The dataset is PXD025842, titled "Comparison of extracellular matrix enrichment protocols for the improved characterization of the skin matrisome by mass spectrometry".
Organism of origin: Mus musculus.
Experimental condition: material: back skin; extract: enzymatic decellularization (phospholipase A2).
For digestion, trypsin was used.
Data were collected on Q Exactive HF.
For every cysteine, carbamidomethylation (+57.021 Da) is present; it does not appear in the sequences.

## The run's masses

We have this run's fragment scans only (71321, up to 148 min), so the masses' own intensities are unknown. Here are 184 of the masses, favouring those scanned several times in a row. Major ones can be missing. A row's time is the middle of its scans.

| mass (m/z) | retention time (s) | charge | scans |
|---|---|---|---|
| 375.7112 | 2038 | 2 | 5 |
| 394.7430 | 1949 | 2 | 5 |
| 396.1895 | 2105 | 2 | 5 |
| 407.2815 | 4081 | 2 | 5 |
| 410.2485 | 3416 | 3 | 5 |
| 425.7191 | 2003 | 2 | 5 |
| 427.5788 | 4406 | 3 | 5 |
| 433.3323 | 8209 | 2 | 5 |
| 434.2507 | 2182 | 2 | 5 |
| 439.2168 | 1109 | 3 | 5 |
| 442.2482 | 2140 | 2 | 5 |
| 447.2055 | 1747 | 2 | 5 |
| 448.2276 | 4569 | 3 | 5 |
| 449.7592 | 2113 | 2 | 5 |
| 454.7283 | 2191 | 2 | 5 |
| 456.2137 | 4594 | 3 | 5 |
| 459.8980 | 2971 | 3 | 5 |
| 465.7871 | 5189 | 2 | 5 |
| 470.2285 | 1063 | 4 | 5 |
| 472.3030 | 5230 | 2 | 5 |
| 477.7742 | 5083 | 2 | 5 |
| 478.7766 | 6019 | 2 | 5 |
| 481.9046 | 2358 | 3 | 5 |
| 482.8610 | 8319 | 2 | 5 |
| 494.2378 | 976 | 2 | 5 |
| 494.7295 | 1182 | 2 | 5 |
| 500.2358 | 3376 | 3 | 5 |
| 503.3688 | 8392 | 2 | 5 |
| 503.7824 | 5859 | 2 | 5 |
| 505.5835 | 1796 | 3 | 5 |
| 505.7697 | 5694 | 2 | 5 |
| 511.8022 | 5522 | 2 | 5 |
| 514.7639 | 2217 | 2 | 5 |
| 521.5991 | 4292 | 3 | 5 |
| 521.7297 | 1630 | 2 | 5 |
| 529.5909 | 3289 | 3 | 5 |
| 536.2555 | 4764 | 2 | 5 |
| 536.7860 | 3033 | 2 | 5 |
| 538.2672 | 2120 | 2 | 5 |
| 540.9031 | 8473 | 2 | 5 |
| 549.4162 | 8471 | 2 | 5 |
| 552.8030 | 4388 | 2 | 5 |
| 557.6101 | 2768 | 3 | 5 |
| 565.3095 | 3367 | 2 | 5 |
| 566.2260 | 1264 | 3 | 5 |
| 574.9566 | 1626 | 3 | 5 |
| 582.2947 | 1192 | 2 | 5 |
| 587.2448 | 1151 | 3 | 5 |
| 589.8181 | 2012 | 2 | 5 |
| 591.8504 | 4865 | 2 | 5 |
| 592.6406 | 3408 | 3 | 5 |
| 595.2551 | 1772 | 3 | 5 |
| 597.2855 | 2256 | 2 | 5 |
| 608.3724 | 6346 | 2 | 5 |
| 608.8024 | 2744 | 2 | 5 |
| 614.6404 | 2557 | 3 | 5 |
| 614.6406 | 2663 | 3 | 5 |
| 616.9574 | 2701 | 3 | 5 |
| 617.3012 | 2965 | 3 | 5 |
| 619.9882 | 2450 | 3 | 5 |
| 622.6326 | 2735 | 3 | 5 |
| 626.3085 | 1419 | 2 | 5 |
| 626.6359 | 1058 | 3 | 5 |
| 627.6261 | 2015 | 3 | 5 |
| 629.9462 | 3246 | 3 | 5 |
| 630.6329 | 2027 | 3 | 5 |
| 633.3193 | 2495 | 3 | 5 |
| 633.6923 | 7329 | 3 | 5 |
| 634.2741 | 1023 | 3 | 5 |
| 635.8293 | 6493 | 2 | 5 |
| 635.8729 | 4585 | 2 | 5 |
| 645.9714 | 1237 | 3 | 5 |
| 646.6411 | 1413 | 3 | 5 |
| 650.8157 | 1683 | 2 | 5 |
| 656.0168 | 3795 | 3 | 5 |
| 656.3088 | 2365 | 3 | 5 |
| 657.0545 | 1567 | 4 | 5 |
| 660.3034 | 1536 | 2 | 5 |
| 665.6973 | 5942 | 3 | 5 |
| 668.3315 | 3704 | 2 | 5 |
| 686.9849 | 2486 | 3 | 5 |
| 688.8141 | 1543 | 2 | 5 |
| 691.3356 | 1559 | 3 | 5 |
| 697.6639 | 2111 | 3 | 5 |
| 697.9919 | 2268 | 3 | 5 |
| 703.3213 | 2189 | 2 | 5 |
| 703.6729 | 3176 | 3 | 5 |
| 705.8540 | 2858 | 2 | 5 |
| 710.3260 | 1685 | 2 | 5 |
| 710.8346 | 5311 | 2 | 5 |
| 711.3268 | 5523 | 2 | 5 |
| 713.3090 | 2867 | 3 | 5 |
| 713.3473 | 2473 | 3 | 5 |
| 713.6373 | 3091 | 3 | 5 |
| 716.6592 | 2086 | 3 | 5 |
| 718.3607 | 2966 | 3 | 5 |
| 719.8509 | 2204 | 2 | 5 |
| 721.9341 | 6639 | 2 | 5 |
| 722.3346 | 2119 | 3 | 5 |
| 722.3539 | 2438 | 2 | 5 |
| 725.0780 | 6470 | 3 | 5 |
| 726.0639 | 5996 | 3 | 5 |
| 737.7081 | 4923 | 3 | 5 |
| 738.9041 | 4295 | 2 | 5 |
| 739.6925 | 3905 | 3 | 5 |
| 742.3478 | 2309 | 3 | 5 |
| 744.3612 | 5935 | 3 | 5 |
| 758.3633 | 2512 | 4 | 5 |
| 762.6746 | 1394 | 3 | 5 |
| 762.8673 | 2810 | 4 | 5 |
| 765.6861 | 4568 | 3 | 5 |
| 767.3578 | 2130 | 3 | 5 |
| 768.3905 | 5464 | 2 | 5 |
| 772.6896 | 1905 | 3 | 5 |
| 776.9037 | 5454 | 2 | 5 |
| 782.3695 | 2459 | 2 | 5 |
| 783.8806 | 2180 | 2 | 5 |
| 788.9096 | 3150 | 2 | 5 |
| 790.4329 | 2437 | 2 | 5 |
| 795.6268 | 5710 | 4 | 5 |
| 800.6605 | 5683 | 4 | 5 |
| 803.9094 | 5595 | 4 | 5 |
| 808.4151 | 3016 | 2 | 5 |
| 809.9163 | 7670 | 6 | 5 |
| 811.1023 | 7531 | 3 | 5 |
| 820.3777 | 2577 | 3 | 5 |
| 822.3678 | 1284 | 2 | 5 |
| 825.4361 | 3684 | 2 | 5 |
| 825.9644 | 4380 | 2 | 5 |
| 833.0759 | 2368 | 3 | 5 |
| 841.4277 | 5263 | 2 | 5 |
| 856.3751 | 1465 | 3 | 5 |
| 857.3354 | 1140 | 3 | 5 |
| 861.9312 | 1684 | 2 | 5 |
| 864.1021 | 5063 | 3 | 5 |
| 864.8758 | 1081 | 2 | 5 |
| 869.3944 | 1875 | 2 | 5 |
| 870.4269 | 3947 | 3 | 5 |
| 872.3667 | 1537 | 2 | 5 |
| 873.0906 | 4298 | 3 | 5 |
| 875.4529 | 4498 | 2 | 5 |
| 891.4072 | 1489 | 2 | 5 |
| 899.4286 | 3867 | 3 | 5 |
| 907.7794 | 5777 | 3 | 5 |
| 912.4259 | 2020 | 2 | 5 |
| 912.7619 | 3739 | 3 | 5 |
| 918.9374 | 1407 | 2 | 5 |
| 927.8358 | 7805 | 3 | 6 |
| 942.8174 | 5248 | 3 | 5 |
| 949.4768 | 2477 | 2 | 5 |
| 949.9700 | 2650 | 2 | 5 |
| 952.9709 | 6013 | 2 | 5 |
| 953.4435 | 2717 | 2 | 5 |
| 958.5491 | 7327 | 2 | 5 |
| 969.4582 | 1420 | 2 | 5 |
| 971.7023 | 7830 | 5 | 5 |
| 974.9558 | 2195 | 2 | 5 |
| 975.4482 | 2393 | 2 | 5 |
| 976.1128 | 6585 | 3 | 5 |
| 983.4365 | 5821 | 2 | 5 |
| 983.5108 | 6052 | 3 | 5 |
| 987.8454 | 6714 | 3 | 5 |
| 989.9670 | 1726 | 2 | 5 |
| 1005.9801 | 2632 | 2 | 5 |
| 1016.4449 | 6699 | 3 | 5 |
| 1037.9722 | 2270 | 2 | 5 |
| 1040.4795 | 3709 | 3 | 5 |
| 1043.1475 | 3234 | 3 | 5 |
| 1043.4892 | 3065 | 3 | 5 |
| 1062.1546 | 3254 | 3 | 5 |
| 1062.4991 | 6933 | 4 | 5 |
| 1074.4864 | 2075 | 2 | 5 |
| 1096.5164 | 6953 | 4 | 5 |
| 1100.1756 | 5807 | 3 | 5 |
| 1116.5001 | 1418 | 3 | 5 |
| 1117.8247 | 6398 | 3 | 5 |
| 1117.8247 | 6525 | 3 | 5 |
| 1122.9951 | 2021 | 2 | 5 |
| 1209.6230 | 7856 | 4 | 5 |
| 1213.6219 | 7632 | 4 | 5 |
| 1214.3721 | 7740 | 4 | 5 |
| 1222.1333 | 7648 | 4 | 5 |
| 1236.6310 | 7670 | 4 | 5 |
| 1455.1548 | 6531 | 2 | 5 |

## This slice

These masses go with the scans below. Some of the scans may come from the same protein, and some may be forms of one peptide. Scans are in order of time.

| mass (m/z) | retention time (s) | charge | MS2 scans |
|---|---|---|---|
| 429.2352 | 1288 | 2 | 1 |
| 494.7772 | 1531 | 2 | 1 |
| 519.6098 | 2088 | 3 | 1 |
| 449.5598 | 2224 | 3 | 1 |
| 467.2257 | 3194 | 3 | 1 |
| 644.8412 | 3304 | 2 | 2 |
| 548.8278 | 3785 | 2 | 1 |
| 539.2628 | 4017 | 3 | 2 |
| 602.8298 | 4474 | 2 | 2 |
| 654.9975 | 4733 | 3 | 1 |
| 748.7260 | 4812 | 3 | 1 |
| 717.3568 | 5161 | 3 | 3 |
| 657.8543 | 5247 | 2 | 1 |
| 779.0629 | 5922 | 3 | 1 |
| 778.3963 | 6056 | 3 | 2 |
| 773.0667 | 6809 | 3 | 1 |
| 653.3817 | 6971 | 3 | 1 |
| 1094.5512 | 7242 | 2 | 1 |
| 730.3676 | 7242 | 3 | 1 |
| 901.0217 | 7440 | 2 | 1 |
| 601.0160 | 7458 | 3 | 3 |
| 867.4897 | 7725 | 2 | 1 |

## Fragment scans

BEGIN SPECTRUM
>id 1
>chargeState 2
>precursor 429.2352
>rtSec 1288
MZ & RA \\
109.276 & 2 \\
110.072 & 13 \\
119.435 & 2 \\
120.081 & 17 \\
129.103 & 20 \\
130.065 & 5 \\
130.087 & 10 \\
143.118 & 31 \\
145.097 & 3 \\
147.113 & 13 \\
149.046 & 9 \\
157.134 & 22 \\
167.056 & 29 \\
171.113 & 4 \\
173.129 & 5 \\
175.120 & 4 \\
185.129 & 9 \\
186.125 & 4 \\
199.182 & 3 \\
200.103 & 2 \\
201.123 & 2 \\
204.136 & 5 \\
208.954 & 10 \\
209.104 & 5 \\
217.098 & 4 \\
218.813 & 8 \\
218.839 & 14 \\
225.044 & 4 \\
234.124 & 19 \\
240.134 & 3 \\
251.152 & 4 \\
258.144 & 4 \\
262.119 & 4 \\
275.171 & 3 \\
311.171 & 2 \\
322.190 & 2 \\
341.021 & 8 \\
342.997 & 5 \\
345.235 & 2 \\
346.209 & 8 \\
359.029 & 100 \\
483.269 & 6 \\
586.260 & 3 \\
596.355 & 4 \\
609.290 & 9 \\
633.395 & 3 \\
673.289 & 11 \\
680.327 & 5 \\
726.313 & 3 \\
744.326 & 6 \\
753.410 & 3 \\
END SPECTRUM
Putative peptide: NFLHAQK
Probability correct: 99%
Protein: Protein-arginine deiminase type-3 (Padi3, Q9Z184)
Peak labels: y1 = 147.11, y2 = 275.17, y3 = 346.21, y4 = 483.27, y5 = 596.36, b2 = 262.12, y1-18 = 129.10, y1-17 = 130.09, y2-17 = 258.14, a2 = 234.12, LHA internal = 322.19, H immonium = 110.07, F immonium = 120.08

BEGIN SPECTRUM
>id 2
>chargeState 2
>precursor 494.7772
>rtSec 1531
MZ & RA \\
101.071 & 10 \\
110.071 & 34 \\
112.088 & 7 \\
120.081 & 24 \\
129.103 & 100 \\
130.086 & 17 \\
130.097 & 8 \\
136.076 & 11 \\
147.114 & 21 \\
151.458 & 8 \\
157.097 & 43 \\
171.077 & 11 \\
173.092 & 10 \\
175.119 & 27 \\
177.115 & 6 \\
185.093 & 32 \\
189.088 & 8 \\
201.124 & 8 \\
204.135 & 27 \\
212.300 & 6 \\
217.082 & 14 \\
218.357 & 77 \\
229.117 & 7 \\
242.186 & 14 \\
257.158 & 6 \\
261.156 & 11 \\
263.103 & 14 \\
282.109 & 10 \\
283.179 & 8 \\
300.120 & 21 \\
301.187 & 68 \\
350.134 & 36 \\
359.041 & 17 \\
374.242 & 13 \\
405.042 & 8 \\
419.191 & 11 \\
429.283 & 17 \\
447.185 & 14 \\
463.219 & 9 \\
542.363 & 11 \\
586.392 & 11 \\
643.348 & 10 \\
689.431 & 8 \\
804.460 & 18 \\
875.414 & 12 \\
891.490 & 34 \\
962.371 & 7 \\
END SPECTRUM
Putative peptide: PSDFIKPGK
Probability correct: 99%
Protein: Mast cell protease 4 (Mcpt4, Q3UN88)
Peak labels: y1 = 147.11, y2 = 204.14, y3 = 301.19, y4 = 429.28, y5 = 542.36, y6 = 689.43, y7 = 804.46, y8 = 891.49, b2 = 185.09, b3 = 300.12, b4 = 447.19, y1-18 = 129.10, y1-17 = 130.09, y3-18 = 283.18, b3-18 = 282.11, a2 = 157.10, a4 = 419.19, IK internal = 242.19, DF internal = 263.10, SDF internal = 350.13, SDFI internal = 463.22, F immonium = 120.08

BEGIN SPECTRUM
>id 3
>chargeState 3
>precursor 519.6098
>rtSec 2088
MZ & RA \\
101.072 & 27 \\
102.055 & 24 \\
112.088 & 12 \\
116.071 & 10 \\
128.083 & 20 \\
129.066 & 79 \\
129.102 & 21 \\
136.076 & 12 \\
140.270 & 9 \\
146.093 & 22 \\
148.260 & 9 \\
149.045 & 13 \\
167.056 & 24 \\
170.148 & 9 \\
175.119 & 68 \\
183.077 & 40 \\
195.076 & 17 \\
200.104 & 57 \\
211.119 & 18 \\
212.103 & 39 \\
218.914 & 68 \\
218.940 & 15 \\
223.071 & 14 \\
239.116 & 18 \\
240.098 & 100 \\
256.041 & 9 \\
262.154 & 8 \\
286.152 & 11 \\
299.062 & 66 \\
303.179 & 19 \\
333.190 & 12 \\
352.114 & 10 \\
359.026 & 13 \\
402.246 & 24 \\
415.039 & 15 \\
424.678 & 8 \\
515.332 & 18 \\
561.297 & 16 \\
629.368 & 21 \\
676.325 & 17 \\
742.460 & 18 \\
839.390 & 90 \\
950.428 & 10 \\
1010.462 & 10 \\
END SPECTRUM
Putative peptide: QQEGESRLNLVQR
Probability correct: 99%
Protein: L-lactate dehydrogenase A chain (Ldha, P06151) (or a close relative)
Peak labels: y1 = 175.12, y2 = 303.18, y3 = 402.25, y4 = 515.33, y5 = 629.37, y6 = 742.46, y2-17 = 286.15, b2-18 = 239.12, b2-17 = 240.10, a1 = 101.07, E immonium = 102.06, R-17 immonium = 112.09
Another precursor seems to contribute: AQYDDIASR, 2+, precursor 519.75. Ions: b2 = 200.10, y2 = 262.15, y3 = 333.19, y5 = 561.30, y6 = 676.33, y7 = 839.39

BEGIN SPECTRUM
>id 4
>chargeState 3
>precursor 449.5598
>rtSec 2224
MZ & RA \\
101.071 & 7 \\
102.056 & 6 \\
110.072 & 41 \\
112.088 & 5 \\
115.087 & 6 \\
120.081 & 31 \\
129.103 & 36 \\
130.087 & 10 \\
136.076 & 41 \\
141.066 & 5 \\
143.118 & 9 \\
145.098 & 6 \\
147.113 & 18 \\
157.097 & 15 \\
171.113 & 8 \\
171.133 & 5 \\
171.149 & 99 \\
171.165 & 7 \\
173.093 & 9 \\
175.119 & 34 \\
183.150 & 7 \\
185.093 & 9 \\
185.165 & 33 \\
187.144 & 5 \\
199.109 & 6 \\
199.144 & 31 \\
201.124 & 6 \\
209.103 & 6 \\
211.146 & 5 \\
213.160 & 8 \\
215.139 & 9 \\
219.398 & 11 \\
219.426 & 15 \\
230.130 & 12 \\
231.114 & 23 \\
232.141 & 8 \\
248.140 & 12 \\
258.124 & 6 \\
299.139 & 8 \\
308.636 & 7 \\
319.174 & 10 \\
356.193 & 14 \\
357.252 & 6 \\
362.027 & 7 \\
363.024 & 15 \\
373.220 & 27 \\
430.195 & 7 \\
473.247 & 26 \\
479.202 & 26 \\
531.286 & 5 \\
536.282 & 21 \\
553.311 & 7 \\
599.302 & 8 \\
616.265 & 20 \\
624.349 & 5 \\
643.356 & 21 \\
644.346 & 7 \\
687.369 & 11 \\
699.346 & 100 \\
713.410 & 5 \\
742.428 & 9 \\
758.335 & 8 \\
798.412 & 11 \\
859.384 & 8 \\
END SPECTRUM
Putative peptide: QFVLTAAHCSGR
Probability correct: 99%
Protein: Mast cell protease 4 (Mcpt4, Q3UN88)
Peak labels: y1 = 175.12, y2 = 232.14, y3 = 319.17, y4 = 479.20, y5 = 616.27, y5^2+ = 308.64, y7 = 758.34, y8 = 859.38, y8^2+ = 430.20, y10^2+ = 536.28, b2-18 = 258.12, b6-17 = 643.36, b7-18 = 713.41, a1 = 101.07, a2 = 248.14, H immonium = 110.07, R-17 immonium = 112.09, F immonium = 120.08

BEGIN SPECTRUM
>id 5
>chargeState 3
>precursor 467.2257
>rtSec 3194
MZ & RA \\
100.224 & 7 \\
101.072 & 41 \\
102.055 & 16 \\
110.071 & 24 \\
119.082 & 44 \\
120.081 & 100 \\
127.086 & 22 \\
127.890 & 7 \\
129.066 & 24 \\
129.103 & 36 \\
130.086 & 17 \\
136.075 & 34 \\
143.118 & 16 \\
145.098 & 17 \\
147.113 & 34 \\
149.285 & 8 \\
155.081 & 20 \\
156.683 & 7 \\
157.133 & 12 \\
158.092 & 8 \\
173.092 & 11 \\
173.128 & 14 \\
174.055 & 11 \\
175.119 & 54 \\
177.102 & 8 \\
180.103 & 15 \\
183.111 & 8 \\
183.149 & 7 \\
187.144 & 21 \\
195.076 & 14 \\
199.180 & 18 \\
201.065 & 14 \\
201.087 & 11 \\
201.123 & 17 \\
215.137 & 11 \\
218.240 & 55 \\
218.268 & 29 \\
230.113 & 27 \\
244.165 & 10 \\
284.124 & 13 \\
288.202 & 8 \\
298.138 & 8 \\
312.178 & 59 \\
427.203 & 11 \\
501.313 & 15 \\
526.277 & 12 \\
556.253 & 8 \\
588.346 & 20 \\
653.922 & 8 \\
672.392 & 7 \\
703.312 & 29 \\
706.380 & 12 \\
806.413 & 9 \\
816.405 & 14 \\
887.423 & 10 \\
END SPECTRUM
Putative peptide: TQGPEALFEDHR
Probability correct: 99%
Protein: Protein-arginine deiminase type-3 (Padi3, Q9Z184)
Peak labels: y1 = 175.12, y2 = 312.18, y3 = 427.20, y4 = 556.25, y5 = 703.31, y6 = 816.41, y7 = 887.42, b2 = 230.11, y1-17 = 158.09, GPE internal = 284.12, PEA internal = 298.14, Q immonium = 101.07, E immonium = 102.06, H immonium = 110.07, F immonium = 120.08

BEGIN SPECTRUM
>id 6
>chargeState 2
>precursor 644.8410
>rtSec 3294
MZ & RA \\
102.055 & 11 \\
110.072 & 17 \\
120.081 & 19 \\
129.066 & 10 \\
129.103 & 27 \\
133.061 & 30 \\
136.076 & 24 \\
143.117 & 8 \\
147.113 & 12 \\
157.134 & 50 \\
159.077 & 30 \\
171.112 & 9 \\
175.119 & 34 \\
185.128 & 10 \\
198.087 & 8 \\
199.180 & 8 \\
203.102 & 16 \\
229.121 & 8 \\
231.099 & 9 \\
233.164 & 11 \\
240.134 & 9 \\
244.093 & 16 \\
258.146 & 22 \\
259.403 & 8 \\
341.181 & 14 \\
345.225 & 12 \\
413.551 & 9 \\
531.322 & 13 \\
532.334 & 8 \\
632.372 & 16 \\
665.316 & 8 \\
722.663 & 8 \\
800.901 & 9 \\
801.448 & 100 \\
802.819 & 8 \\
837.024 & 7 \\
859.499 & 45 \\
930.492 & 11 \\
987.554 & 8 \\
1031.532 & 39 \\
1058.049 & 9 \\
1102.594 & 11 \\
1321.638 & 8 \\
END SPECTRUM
Putative peptide: TGVTEPTSDILR
Probability correct: 90%
Protein: Mast cell protease 4 (Mcpt4, Q3UN88)
Peak labels: y1 = 175.12, y7 = 801.45, y8 = 930.49, y9 = 1031.53, b2 = 159.08, b3 = 258.15, b3-18 = 240.13, b4-18 = 341.18, E immonium = 102.06

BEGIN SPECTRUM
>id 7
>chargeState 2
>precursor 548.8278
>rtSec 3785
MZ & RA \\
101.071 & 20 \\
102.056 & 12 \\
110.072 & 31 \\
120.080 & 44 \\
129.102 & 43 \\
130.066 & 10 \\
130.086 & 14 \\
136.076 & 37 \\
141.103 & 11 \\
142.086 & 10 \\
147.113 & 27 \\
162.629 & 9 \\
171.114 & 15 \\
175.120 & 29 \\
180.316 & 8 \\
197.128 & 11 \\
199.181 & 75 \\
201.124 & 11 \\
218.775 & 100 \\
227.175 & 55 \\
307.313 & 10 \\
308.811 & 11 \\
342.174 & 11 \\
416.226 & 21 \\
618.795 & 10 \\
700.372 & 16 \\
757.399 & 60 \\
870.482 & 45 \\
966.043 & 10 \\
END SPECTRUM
Putative peptide: ILIGGNLPGSR
Probability correct: 99%
Protein: Protein-arginine deiminase type-3 (Padi3, Q9Z184)
Peak labels: y1 = 175.12, y4 = 416.23, y7 = 700.37, y8 = 757.40, y9 = 870.48, b2 = 227.18, y7-17^2+ = 342.17, a2 = 199.18, IG internal = 171.11

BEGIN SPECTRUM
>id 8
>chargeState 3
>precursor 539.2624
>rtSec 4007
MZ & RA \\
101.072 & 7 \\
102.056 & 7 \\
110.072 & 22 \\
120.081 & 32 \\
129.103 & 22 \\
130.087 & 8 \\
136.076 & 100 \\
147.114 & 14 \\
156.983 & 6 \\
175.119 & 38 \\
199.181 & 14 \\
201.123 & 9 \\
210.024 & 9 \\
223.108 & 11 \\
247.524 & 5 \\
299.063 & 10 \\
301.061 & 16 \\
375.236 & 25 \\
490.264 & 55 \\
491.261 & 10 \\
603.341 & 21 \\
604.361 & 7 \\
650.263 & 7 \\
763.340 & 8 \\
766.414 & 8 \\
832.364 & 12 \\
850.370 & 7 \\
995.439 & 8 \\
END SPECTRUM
Putative peptide: YYHGELSYLN(deam)VTR
Probability correct: 99%
Protein: Cathepsin D (Ctsd, P18242)
Peak labels: y1 = 175.12, y3 = 375.24, y4 = 490.26, y5 = 603.34, y6 = 766.41, b5 = 650.26, b6 = 763.34, b7 = 850.37, b7-18 = 832.36, b8-18 = 995.44, LS internal = 201.12, E immonium = 102.06, H immonium = 110.07, Y immonium = 136.08

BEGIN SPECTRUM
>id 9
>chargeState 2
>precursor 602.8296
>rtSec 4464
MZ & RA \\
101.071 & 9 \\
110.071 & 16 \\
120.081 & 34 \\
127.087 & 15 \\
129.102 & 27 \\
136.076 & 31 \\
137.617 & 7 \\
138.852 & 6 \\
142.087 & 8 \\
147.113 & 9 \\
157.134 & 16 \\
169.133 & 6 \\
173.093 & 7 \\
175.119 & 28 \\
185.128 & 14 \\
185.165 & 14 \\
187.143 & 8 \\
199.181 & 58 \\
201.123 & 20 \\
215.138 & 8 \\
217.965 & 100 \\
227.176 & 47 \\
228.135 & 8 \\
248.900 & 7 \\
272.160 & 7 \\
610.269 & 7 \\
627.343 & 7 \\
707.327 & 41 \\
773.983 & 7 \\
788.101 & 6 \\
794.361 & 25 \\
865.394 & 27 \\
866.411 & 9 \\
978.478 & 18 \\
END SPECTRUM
Putative peptide: LLLASPGACFR
Probability correct: 99%
Protein: Protein-arginine deiminase type-3 (Padi3, Q9Z184)
Peak labels: y1 = 175.12, y5 = 610.27, y6 = 707.33, y7 = 794.36, y8 = 865.39, y9 = 978.48, b2 = 227.18, a2 = 199.18, LA-28 internal = 157.13, LA internal = 185.13, LAS internal = 272.16, F immonium = 120.08

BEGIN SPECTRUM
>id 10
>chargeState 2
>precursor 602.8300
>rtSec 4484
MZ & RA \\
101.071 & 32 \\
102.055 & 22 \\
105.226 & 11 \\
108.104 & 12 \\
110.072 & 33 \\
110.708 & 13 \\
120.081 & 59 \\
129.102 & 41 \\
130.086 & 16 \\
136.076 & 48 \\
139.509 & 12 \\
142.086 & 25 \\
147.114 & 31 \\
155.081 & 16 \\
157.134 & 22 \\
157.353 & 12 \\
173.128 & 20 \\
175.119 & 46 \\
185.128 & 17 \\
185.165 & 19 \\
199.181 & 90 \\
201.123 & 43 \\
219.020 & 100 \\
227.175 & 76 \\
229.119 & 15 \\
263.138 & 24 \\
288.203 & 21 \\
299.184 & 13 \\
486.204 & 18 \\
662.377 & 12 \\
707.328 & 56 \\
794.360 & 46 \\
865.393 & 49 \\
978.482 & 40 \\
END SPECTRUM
Same precursor as scan 9 and at about the same time. Shared peaks include scan 9's b2, y1, y6, y7, y8 and y9.
Putative peptide: LLLASPGACFR
Probability correct: 99%
Protein: Protein-arginine deiminase type-3 (Padi3, Q9Z184)
Peak labels: y1 = 175.12, y6 = 707.33, y7 = 794.36, y8 = 865.39, y9 = 978.48, b2 = 227.18, a2 = 199.18, PG internal = 155.08, LA-28 internal = 157.13, LA internal = 185.13, F immonium = 120.08

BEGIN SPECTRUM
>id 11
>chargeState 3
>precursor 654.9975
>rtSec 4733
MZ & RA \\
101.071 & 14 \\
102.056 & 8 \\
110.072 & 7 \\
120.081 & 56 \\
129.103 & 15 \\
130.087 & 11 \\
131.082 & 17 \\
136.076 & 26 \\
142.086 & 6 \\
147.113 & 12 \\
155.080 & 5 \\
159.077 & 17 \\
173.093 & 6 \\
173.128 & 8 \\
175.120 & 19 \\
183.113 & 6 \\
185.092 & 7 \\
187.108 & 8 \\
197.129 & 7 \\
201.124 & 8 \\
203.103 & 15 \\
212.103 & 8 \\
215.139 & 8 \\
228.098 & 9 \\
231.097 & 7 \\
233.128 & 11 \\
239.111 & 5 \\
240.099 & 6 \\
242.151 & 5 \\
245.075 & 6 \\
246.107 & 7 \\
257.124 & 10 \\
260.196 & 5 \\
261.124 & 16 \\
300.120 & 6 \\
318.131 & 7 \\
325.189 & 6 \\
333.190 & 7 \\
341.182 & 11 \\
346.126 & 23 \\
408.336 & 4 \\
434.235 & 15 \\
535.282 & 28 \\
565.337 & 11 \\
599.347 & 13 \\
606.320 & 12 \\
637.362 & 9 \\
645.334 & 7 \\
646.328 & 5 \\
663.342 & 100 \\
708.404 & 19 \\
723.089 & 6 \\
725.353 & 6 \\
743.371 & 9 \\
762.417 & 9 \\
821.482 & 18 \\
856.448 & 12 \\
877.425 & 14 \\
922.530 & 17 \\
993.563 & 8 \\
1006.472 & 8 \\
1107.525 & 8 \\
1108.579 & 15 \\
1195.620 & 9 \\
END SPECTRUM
Putative peptide: SASLQQQITEDVGATTSAR
Probability correct: 99%
Protein: Keratin, type I cytoskeletal 25 (Krt25, Q8VCW2) (or a close relative)
Peak labels: y1 = 175.12, y3 = 333.19, y4 = 434.24, y5 = 535.28, y6 = 606.32, y7 = 663.34, y8 = 762.42, y9 = 877.43, y10 = 1006.47, y11 = 1107.53, b2 = 159.08, b3 = 246.11, b7 = 743.37, b8 = 856.45, y7-18 = 645.33, y7-17 = 646.33, b3-18 = 228.10, b4-18 = 341.18, b7-18 = 725.35, a2 = 131.08, TED internal = 346.13, Q immonium = 101.07, E immonium = 102.06

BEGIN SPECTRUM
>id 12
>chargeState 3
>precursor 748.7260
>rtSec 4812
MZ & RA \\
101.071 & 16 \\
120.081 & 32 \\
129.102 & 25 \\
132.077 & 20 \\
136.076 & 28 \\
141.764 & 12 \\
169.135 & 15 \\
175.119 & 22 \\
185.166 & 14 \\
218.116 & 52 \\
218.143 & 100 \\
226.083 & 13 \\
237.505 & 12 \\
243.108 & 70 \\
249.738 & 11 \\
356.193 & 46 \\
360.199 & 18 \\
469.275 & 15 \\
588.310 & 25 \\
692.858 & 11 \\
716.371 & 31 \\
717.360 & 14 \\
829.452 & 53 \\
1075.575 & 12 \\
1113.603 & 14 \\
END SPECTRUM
Putative peptide: NQIITSTTSNANAVLQIDNAR
Probability correct: 90%
Protein: Keratin, type I cytoskeletal 25 (Krt25, Q8VCW2) (or a close relative)
Peak labels: y1 = 175.12, y3 = 360.20, y5 = 588.31, y6 = 716.37, y7 = 829.45, y10 = 1113.60, b2 = 243.11, b3 = 356.19, b4 = 469.28, b2-17 = 226.08, Q immonium = 101.07

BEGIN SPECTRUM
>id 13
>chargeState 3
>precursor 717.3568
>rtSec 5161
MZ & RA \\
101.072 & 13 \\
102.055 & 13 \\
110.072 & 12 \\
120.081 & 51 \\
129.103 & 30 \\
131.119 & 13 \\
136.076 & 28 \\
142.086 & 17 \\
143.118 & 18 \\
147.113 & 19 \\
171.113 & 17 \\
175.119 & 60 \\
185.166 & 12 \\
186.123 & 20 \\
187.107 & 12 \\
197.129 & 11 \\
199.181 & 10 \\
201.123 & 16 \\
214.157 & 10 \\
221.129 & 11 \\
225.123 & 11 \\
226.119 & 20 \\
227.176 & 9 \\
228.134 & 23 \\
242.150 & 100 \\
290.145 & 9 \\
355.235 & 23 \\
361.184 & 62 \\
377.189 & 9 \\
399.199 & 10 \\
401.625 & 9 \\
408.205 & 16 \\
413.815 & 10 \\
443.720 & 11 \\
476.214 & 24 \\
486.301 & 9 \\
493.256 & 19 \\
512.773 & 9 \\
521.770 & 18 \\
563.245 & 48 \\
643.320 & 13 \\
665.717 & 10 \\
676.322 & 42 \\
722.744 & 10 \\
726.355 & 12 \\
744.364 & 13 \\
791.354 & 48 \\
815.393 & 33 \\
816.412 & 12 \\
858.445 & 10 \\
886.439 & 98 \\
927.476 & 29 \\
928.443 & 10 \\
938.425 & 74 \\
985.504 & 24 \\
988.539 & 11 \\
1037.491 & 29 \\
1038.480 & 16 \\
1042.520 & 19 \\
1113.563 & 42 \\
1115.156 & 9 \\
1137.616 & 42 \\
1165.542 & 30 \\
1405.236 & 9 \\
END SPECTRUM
Putative peptide: RGTGGVDTAAVGAVFDISN(deam)ADR
Probability correct: 99%
Protein: Creatine kinase M-type (Ckm, P07310)
Peak labels: y1 = 175.12, y2 = 290.15, y3 = 361.18, y4 = 476.21, y5 = 563.25, y6 = 676.32, y7 = 791.35, y8 = 938.43, y9 = 1037.49, y11 = 1165.54, b7 = 643.32, b8 = 744.36, b9 = 815.39, b9^2+ = 408.21, b10 = 886.44, b10^2+ = 443.72, b11 = 985.50, b11^2+ = 493.26, b12 = 1042.52, b12^2+ = 521.77, b13 = 1113.56, b8-18 = 726.36, b9-18^2+ = 399.20, a10 = 858.45, AV-28 internal = 143.12, AV internal = 171.11, IS internal = 201.12, AVG internal = 228.13, AAV internal = 242.15, F immonium = 120.08

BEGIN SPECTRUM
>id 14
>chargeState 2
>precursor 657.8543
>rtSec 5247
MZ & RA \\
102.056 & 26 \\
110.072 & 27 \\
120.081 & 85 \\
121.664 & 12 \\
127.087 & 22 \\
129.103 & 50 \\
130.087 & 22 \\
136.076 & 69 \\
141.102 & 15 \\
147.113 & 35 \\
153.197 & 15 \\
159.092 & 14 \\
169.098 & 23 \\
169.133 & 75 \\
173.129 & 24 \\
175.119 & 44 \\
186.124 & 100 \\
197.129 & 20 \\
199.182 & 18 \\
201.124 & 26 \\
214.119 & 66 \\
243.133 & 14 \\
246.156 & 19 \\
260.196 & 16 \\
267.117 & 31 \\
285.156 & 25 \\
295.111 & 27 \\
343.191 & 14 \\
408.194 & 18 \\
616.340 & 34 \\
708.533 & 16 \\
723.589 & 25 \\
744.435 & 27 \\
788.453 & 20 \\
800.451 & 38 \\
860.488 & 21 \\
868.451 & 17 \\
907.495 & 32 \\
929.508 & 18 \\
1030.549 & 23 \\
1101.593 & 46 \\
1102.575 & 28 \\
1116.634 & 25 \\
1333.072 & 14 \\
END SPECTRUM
Putative peptide: NVATEALGALEAR
Probability correct: 99%
Protein: Receptor expression-enhancing protein 6 (Reep6, Q9JM62)
Peak labels: y1 = 175.12, y2 = 246.16, y6 = 616.34, y8 = 800.45, y9 = 929.51, y10 = 1030.55, y11 = 1101.59, b2 = 214.12, b3 = 285.16, a2 = 186.12, E immonium = 102.06

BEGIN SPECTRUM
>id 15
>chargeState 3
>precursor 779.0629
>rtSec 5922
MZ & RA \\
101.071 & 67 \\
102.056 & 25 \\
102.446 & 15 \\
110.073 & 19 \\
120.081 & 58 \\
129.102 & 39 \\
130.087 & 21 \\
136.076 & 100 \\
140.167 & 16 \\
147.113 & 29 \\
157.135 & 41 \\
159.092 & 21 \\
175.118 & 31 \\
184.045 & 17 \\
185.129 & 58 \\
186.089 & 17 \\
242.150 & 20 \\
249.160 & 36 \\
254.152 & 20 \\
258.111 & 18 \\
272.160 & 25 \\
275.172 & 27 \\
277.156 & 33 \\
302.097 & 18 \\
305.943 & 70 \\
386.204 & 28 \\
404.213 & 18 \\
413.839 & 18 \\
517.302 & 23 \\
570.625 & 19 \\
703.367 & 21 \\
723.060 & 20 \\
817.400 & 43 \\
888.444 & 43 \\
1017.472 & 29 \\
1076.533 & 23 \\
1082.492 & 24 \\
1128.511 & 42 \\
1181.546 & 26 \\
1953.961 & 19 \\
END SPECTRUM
Putative peptide: LASYLDNVQALQEANADLEQK via the M+2 peak
Probability correct: 90%
Lower-ranked matches: LASYLDN(deam)VQALQEANADLEQK via the M+1 peak 5%
A deamidated peptide is hard to tell from a heavier isotope of the unmodified one.
Protein: Keratin, type I cytoskeletal 25 (Krt25, Q8VCW2) (or a close relative)
Peak labels under the best match: y1 = 147.11, y2 = 275.17, y3 = 404.21, y4 = 517.30, y6 = 703.37, y7 = 817.40, y8 = 888.44, y9 = 1017.47, b2 = 185.13, b3 = 272.16, y1-18 = 129.10, y1-17 = 130.09, y3-18 = 386.20, y10-17 = 1128.51, b3-18 = 254.15, a2 = 157.14, AN internal = 186.09, LQ internal = 242.15, YL-28 internal = 249.16, QE internal = 258.11, YL internal = 277.16, Q immonium = 101.07, E immonium = 102.06, Y immonium = 136.08

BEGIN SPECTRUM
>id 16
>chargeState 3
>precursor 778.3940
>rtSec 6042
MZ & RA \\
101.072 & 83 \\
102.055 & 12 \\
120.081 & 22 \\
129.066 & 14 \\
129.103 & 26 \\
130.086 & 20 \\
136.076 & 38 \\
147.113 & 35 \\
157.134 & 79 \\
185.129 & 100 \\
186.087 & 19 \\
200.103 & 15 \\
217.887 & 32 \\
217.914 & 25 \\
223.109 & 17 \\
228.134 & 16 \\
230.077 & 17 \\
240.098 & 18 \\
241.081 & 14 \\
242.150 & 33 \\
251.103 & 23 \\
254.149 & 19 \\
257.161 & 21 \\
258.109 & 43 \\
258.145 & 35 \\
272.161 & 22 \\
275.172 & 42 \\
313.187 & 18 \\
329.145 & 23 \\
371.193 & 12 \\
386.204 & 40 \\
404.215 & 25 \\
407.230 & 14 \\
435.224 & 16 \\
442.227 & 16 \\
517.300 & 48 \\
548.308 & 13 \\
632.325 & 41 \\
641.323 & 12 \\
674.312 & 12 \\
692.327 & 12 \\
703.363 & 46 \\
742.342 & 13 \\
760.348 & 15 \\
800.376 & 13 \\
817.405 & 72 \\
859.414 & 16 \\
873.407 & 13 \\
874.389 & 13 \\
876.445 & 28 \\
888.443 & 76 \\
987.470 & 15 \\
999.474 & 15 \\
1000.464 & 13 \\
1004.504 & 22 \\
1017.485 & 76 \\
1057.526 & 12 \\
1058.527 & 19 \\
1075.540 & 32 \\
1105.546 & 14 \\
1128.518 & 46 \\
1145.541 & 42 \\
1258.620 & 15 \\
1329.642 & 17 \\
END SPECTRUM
Putative peptide: LASYLDNVQALQEANADLEQK
Probability correct: 99%
Protein: Keratin, type I cytoskeletal 25 (Krt25, Q8VCW2) (or a close relative)
Peak labels: y1 = 147.11, y2 = 275.17, y3 = 404.22, y4 = 517.30, y5 = 632.33, y6 = 703.36, y7 = 817.41, y8 = 888.44, y9 = 1017.49, y10 = 1145.54, y11 = 1258.62, b2 = 185.13, b3 = 272.16, b4 = 435.22, b5 = 548.31, b8 = 876.45, b9 = 1004.50, b10 = 1075.54, y1-18 = 129.10, y1-17 = 130.09, y2-18 = 257.16, y2-17 = 258.15, y3-18 = 386.20, y7-17 = 800.38, y9-18 = 999.47, y9-17 = 1000.46, y10-17 = 1128.52, b3-18 = 254.15, b7-17 = 760.35, b8-17 = 859.41, b9-17 = 987.47, b10-18 = 1057.53, a2 = 157.13, a4 = 407.23, AN internal = 186.09, QA internal = 200.10, SY-28 internal = 223.11, VQ internal = 228.13, DN internal = 230.08, QE-18 internal = 240.10, LQ internal = 242.15, SY internal = 251.10, QE internal = 258.11, QAL internal = 313.19, DNV internal = 329.15, LQE internal = 371.19, LDNV internal = 442.23, Q immonium = 101.07, E immonium = 102.06, Y immonium = 136.08

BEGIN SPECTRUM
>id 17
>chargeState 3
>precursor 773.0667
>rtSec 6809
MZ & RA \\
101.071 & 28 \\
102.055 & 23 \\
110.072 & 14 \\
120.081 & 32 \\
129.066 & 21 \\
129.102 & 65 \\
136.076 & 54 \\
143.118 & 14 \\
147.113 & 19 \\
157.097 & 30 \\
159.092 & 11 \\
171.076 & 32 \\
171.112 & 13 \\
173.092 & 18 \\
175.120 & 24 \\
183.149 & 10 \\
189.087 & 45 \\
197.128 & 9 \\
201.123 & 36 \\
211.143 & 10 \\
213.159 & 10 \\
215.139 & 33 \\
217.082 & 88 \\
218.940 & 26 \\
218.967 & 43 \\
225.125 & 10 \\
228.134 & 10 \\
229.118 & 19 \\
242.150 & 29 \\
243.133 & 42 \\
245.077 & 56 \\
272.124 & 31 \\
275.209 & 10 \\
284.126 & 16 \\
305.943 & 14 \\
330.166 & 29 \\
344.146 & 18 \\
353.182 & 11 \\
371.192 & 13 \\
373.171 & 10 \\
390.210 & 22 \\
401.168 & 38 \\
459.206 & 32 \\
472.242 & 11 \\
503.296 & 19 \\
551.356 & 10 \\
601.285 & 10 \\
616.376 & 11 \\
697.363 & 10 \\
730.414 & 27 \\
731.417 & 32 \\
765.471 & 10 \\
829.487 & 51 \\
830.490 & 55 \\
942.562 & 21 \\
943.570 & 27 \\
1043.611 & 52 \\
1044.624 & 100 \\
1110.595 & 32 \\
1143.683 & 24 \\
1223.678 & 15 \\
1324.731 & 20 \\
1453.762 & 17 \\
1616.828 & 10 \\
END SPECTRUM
Putative peptide: TDLEIQYETLSEELTYLKK via the M+1 peak
Probability correct: 95%
Protein: Keratin, type I cytoskeletal 25 (Krt25, Q8VCW2) (or a close relative)
Peak labels: y1 = 147.11, y2 = 275.21, y4 = 551.36, y9 = 1110.60, y10 = 1223.68, y11 = 1324.73, y12 = 1453.76, y13 = 1616.83, b2 = 217.08, b3 = 330.17, b4 = 459.21, y1-18 = 129.10, a2 = 189.09, EIQ-18 internal = 353.18, EIQ internal = 371.19, Q immonium = 101.07, E immonium = 102.06, Y immonium = 136.08

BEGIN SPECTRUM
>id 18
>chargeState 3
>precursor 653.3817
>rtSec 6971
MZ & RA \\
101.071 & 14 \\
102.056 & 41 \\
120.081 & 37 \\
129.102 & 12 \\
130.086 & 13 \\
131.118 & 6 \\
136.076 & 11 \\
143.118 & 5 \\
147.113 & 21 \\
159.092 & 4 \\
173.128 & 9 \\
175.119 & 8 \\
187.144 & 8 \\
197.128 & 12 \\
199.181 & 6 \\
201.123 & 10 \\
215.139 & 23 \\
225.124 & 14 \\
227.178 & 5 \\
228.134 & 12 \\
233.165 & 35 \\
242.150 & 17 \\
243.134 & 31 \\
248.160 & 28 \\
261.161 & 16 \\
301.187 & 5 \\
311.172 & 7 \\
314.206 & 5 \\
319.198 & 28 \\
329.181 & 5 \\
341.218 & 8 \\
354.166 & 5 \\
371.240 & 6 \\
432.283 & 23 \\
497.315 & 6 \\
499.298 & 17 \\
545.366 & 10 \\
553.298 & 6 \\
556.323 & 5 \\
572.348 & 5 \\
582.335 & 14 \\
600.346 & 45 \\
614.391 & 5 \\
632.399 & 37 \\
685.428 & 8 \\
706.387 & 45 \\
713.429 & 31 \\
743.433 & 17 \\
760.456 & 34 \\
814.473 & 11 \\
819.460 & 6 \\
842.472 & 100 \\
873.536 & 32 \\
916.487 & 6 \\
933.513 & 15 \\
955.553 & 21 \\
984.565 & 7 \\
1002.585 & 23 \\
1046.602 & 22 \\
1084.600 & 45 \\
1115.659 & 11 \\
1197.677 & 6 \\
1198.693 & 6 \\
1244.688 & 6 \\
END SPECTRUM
Putative peptide: RTLQTLEIELQSLLATK via the M+1 peak
Probability correct: 99%
Protein: Keratin, type I cytoskeletal 25 (Krt25, Q8VCW2) (or a close relative)
Peak labels: y1 = 147.11, y2 = 248.16, y3 = 319.20, y4 = 432.28, y5 = 545.37, y6 = 632.40, y7 = 760.46, y8 = 873.54, y9 = 1002.59, y10 = 1115.66, b3 = 371.24, b4 = 499.30, b5 = 600.35, b6 = 713.43, b7 = 842.47, b8 = 955.55, b9 = 1084.60, b10 = 1197.68, y1-18 = 129.10, y1-17 = 130.09, y3-18 = 301.19, y6-18 = 614.39, y7-17 = 743.43, y9-18 = 984.57, b5-18 = 582.34, a5 = 572.35, a7 = 814.47, SL-28 internal = 173.13, TL-28 internal = 187.14, TL-18 internal = 197.13, LL-28 internal = 199.18, SL internal = 201.12, TL internal = 215.14, LE-18 internal = 225.12, LL internal = 227.18, LQ internal = 242.15, LE internal = 243.13, LQS-18 internal = 311.17, SLL internal = 314.21, LQS internal = 329.18, Q immonium = 101.07, E immonium = 102.06

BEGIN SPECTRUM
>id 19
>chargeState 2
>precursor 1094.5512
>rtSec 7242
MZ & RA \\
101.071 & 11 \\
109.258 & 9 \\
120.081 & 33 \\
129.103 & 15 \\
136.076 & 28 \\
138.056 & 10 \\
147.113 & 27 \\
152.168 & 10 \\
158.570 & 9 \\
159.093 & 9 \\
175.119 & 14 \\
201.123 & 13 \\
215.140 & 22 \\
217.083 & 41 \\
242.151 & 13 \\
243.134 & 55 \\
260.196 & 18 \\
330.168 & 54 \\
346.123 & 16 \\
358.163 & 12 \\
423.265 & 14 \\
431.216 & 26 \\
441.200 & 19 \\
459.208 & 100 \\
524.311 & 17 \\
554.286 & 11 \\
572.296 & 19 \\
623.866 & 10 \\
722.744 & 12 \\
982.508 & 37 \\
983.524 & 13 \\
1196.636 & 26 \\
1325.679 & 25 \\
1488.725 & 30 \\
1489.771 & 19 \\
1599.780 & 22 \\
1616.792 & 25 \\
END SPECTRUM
Putative peptide: TDLEIQYETLSEELTYLK
Probability correct: 99%
Protein: Keratin, type I cytoskeletal 25 (Krt25, Q8VCW2) (or a close relative)
Peak labels: y1 = 147.11, y2 = 260.20, y3 = 423.27, y4 = 524.31, y8 = 982.51, y10 = 1196.64, y11 = 1325.68, y12 = 1488.73, y13 = 1616.79, b2 = 217.08, b3 = 330.17, b4 = 459.21, b5 = 572.30, y1-18 = 129.10, y13-17 = 1599.78, b4-18 = 441.20, b5-18 = 554.29, a4 = 431.22, LS internal = 201.12, TL internal = 215.14, IQ internal = 242.15, LE internal = 243.13, SEE internal = 346.12, DLE internal = 358.16, Q immonium = 101.07, Y immonium = 136.08

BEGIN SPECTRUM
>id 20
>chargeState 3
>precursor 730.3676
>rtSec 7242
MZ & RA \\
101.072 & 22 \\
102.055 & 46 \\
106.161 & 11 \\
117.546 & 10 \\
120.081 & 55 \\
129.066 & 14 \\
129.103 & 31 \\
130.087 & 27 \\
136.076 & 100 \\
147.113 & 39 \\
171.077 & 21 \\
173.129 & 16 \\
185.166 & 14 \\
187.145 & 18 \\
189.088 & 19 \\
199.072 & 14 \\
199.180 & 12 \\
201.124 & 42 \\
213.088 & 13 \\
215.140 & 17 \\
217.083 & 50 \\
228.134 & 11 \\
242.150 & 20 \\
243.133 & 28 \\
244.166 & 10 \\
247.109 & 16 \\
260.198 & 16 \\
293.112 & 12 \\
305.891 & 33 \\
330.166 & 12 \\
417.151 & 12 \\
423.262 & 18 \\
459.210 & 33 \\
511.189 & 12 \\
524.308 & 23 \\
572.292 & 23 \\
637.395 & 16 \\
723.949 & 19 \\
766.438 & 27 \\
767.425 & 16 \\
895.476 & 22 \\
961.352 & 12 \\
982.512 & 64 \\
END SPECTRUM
Putative peptide: TDLEIQYETLSEELTYLK via the M+1 peak
Probability correct: 90%
Lower-ranked matches: TDLEIQ(deam)YETLSEELTYLK 10%
A deamidated peptide is hard to tell from a heavier isotope of the unmodified one.
Protein: Keratin, type I cytoskeletal 25 (Krt25, Q8VCW2) (or a close relative)
Peak labels under the best match: y1 = 147.11, y2 = 260.20, y3 = 423.26, y4 = 524.31, y5 = 637.40, y6 = 766.44, y7 = 895.48, y8 = 982.51, b2 = 217.08, b3 = 330.17, b4 = 459.21, b5 = 572.29, y1-18 = 129.10, y1-17 = 130.09, b2-18 = 199.07, a2 = 189.09, LS-28 internal = 173.13, TL-28 internal = 187.15, LS internal = 201.12, TL internal = 215.14, IQ internal = 242.15, LE internal = 243.13, YE internal = 293.11, Q immonium = 101.07, E immonium = 102.06, Y immonium = 136.08

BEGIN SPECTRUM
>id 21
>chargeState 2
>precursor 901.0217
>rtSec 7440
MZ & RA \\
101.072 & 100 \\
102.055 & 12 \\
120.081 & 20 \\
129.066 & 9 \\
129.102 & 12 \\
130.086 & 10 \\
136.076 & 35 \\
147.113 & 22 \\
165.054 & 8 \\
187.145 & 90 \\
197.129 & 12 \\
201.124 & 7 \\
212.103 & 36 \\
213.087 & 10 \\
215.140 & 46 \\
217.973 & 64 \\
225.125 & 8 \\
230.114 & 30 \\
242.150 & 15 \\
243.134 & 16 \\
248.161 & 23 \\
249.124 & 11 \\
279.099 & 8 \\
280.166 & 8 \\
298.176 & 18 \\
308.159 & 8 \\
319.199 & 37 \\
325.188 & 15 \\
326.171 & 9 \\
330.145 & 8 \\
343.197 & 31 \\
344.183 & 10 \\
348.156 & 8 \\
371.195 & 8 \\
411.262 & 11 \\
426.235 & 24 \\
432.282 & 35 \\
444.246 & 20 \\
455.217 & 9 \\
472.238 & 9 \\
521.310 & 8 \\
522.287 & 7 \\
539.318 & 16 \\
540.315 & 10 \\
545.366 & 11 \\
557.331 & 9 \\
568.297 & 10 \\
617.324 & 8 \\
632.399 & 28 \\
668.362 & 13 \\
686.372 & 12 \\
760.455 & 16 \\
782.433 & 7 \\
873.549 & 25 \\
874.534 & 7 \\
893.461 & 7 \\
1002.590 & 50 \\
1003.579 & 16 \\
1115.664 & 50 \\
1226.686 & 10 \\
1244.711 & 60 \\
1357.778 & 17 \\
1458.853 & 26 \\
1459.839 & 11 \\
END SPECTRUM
Putative peptide: TLQTLEIELQSLLATK
Probability correct: 99%
Protein: Keratin, type I cytoskeletal 25 (Krt25, Q8VCW2) (or a close relative)
Peak labels: y1 = 147.11, y2 = 248.16, y3 = 319.20, y4 = 432.28, y5 = 545.37, y6 = 632.40, y7 = 760.46, y8 = 873.55, y9 = 1002.59, y10 = 1115.66, y11 = 1244.71, y13 = 1458.85, b2 = 215.14, b3 = 343.20, b4 = 444.25, b5 = 557.33, b6 = 686.37, y1-18 = 129.10, y1-17 = 130.09, b2-18 = 197.13, b3-18 = 325.19, b3-17 = 326.17, b4-18 = 426.24, b5-18 = 539.32, b6-18 = 668.36, b7-17 = 782.43, a2 = 187.15, SL internal = 201.12, QT-18 internal = 212.10, LE-18 internal = 225.13, QT internal = 230.11, LQ internal = 242.15, LE internal = 243.13, TLE internal = 344.18, ELQ internal = 371.20, QTLE internal = 472.24, Q immonium = 101.07, E immonium = 102.06

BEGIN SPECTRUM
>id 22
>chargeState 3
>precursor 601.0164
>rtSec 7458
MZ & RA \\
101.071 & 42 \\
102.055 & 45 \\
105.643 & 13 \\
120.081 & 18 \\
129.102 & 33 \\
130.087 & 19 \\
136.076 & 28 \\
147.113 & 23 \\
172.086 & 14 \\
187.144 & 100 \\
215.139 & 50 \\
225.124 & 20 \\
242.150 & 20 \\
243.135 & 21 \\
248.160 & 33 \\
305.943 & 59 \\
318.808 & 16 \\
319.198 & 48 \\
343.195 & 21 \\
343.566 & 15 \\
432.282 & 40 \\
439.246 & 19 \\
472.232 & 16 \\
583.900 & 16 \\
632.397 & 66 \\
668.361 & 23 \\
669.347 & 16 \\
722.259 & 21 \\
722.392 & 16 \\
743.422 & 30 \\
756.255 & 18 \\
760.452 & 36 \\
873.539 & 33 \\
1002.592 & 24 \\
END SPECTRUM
The same neutral mass as scan 21, at another charge and at about the same time. Recurring here: scan 21's y1, y2, y3, y4, y6, y7, y8 and y9.
Putative peptide: TLQTLEIELQSLLATK
Probability correct: 99%
Protein: Keratin, type I cytoskeletal 25 (Krt25, Q8VCW2) (or a close relative)
Peak labels: y1 = 147.11, y2 = 248.16, y3 = 319.20, y4 = 432.28, y6 = 632.40, y7 = 760.45, y8 = 873.54, y9 = 1002.59, b2 = 215.14, b3 = 343.20, y1-18 = 129.10, y1-17 = 130.09, y7-17 = 743.42, b6-18 = 668.36, b6-17 = 669.35, a2 = 187.14, LE-18 internal = 225.12, LQ internal = 242.15, LE internal = 243.14, Q immonium = 101.07, E immonium = 102.06

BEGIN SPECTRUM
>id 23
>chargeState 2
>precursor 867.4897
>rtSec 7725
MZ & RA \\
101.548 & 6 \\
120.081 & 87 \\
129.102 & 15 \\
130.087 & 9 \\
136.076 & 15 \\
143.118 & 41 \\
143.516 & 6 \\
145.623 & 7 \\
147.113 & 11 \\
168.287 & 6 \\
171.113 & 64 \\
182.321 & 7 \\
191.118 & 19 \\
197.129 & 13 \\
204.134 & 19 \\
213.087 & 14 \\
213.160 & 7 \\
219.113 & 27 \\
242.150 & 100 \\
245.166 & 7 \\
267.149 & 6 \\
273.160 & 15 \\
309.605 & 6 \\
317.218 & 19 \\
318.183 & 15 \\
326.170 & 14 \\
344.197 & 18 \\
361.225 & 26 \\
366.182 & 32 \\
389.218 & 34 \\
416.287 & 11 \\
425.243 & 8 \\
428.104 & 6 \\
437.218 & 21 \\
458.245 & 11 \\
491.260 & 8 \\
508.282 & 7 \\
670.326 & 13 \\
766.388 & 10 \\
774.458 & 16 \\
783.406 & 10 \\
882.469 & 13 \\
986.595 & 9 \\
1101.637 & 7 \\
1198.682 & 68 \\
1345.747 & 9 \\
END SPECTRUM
Putative peptide: AVAFFPDLVNMLVLGK
Probability correct: 99%
Protein: Protein-arginine deiminase type-3 (Padi3, Q9Z184)
Peak labels: y1 = 147.11, y2 = 204.13, y3 = 317.22, y4 = 416.29, y7 = 774.46, y9 = 986.60, y10 = 1101.64, y11 = 1198.68, y12 = 1345.75, b2 = 171.11, b3 = 242.15, b4 = 389.22, y1-18 = 129.10, y1-17 = 130.09, a2 = 143.12, a4 = 361.23, AF-28 internal = 191.12, PD internal = 213.09, LV internal = 213.16, AF internal = 219.11, VAF internal = 318.18, PDL internal = 326.17, MLV internal = 344.20, AFF internal = 366.18, LVNM internal = 458.25, PDLVNM internal = 670.33, F immonium = 120.08

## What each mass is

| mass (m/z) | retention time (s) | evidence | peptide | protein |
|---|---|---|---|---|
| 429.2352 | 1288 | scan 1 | NFLHAQK | Padi3 |
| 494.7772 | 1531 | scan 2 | PSDFIKPGK | Mcpt4 |
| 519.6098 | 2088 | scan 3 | QQEGESRLNLVQR | Ldha (or a close relative) |
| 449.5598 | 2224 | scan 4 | QFVLTAAHCSGR | Mcpt4 |
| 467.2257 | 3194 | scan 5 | TQGPEALFEDHR | Padi3 |
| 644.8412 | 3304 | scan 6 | TGVTEPTSDILR | Mcpt4 |
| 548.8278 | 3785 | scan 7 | ILIGGNLPGSR | Padi3 |
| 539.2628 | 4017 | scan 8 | YYHGELSYLN(deam)VTR | Ctsd |
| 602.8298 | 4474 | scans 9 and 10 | LLLASPGACFR | Padi3 |
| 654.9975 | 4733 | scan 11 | SASLQQQITEDVGATTSAR | Krt25 (or a close relative) |
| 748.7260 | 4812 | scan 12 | NQIITSTTSNANAVLQIDNAR | Krt25 (or a close relative) |
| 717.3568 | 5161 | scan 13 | RGTGGVDTAAVGAVFDISN(deam)ADR | Ckm |
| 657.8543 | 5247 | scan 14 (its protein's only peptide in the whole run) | NVATEALGALEAR | Reep6 (rests on one peptide) |
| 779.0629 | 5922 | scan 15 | LASYLDNVQALQEANADLEQK via the M+2 peak | Krt25 (or a close relative) |
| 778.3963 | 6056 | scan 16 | LASYLDNVQALQEANADLEQK | Krt25 (or a close relative) |
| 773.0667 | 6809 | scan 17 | TDLEIQYETLSEELTYLKK via the M+1 peak | Krt25 (or a close relative) |
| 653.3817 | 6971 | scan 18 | RTLQTLEIELQSLLATK via the M+1 peak | Krt25 (or a close relative) |
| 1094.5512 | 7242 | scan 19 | TDLEIQYETLSEELTYLK | Krt25 (or a close relative) |
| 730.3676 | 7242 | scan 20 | TDLEIQYETLSEELTYLK via the M+1 peak | Krt25 (or a close relative) |
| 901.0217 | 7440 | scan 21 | TLQTLEIELQSLLATK | Krt25 (or a close relative) |
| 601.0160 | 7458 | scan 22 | TLQTLEIELQSLLATK | Krt25 (or a close relative) |
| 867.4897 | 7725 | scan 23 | AVAFFPDLVNMLVLGK | Padi3 |

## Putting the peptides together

- Scans 1, 5, 7, 9, 10 and 23: 5 peptides of Protein-arginine deiminase type-3 (Padi3, Q9Z184). These scans cover residues 187-198, 428-438, 448-454, 488-498 and 580-595 of its 664 residues.
- Scans 2, 4 and 6: 3 peptides of Mast cell protease 4 (Mcpt4, Q3UN88). These scans cover residues 58-69, 133-141 and 151-162 of its 246 residues.
- Scans 11, 12, 15, 16, 17, 18, 19, 20, 21 and 22: 7 peptides of Keratin, type I cytoskeletal 25 (Krt25, Q8VCW2). These scans cover residues 86-106, 138-158, 197-215, 274-292 and 300-316 of its 446 residues.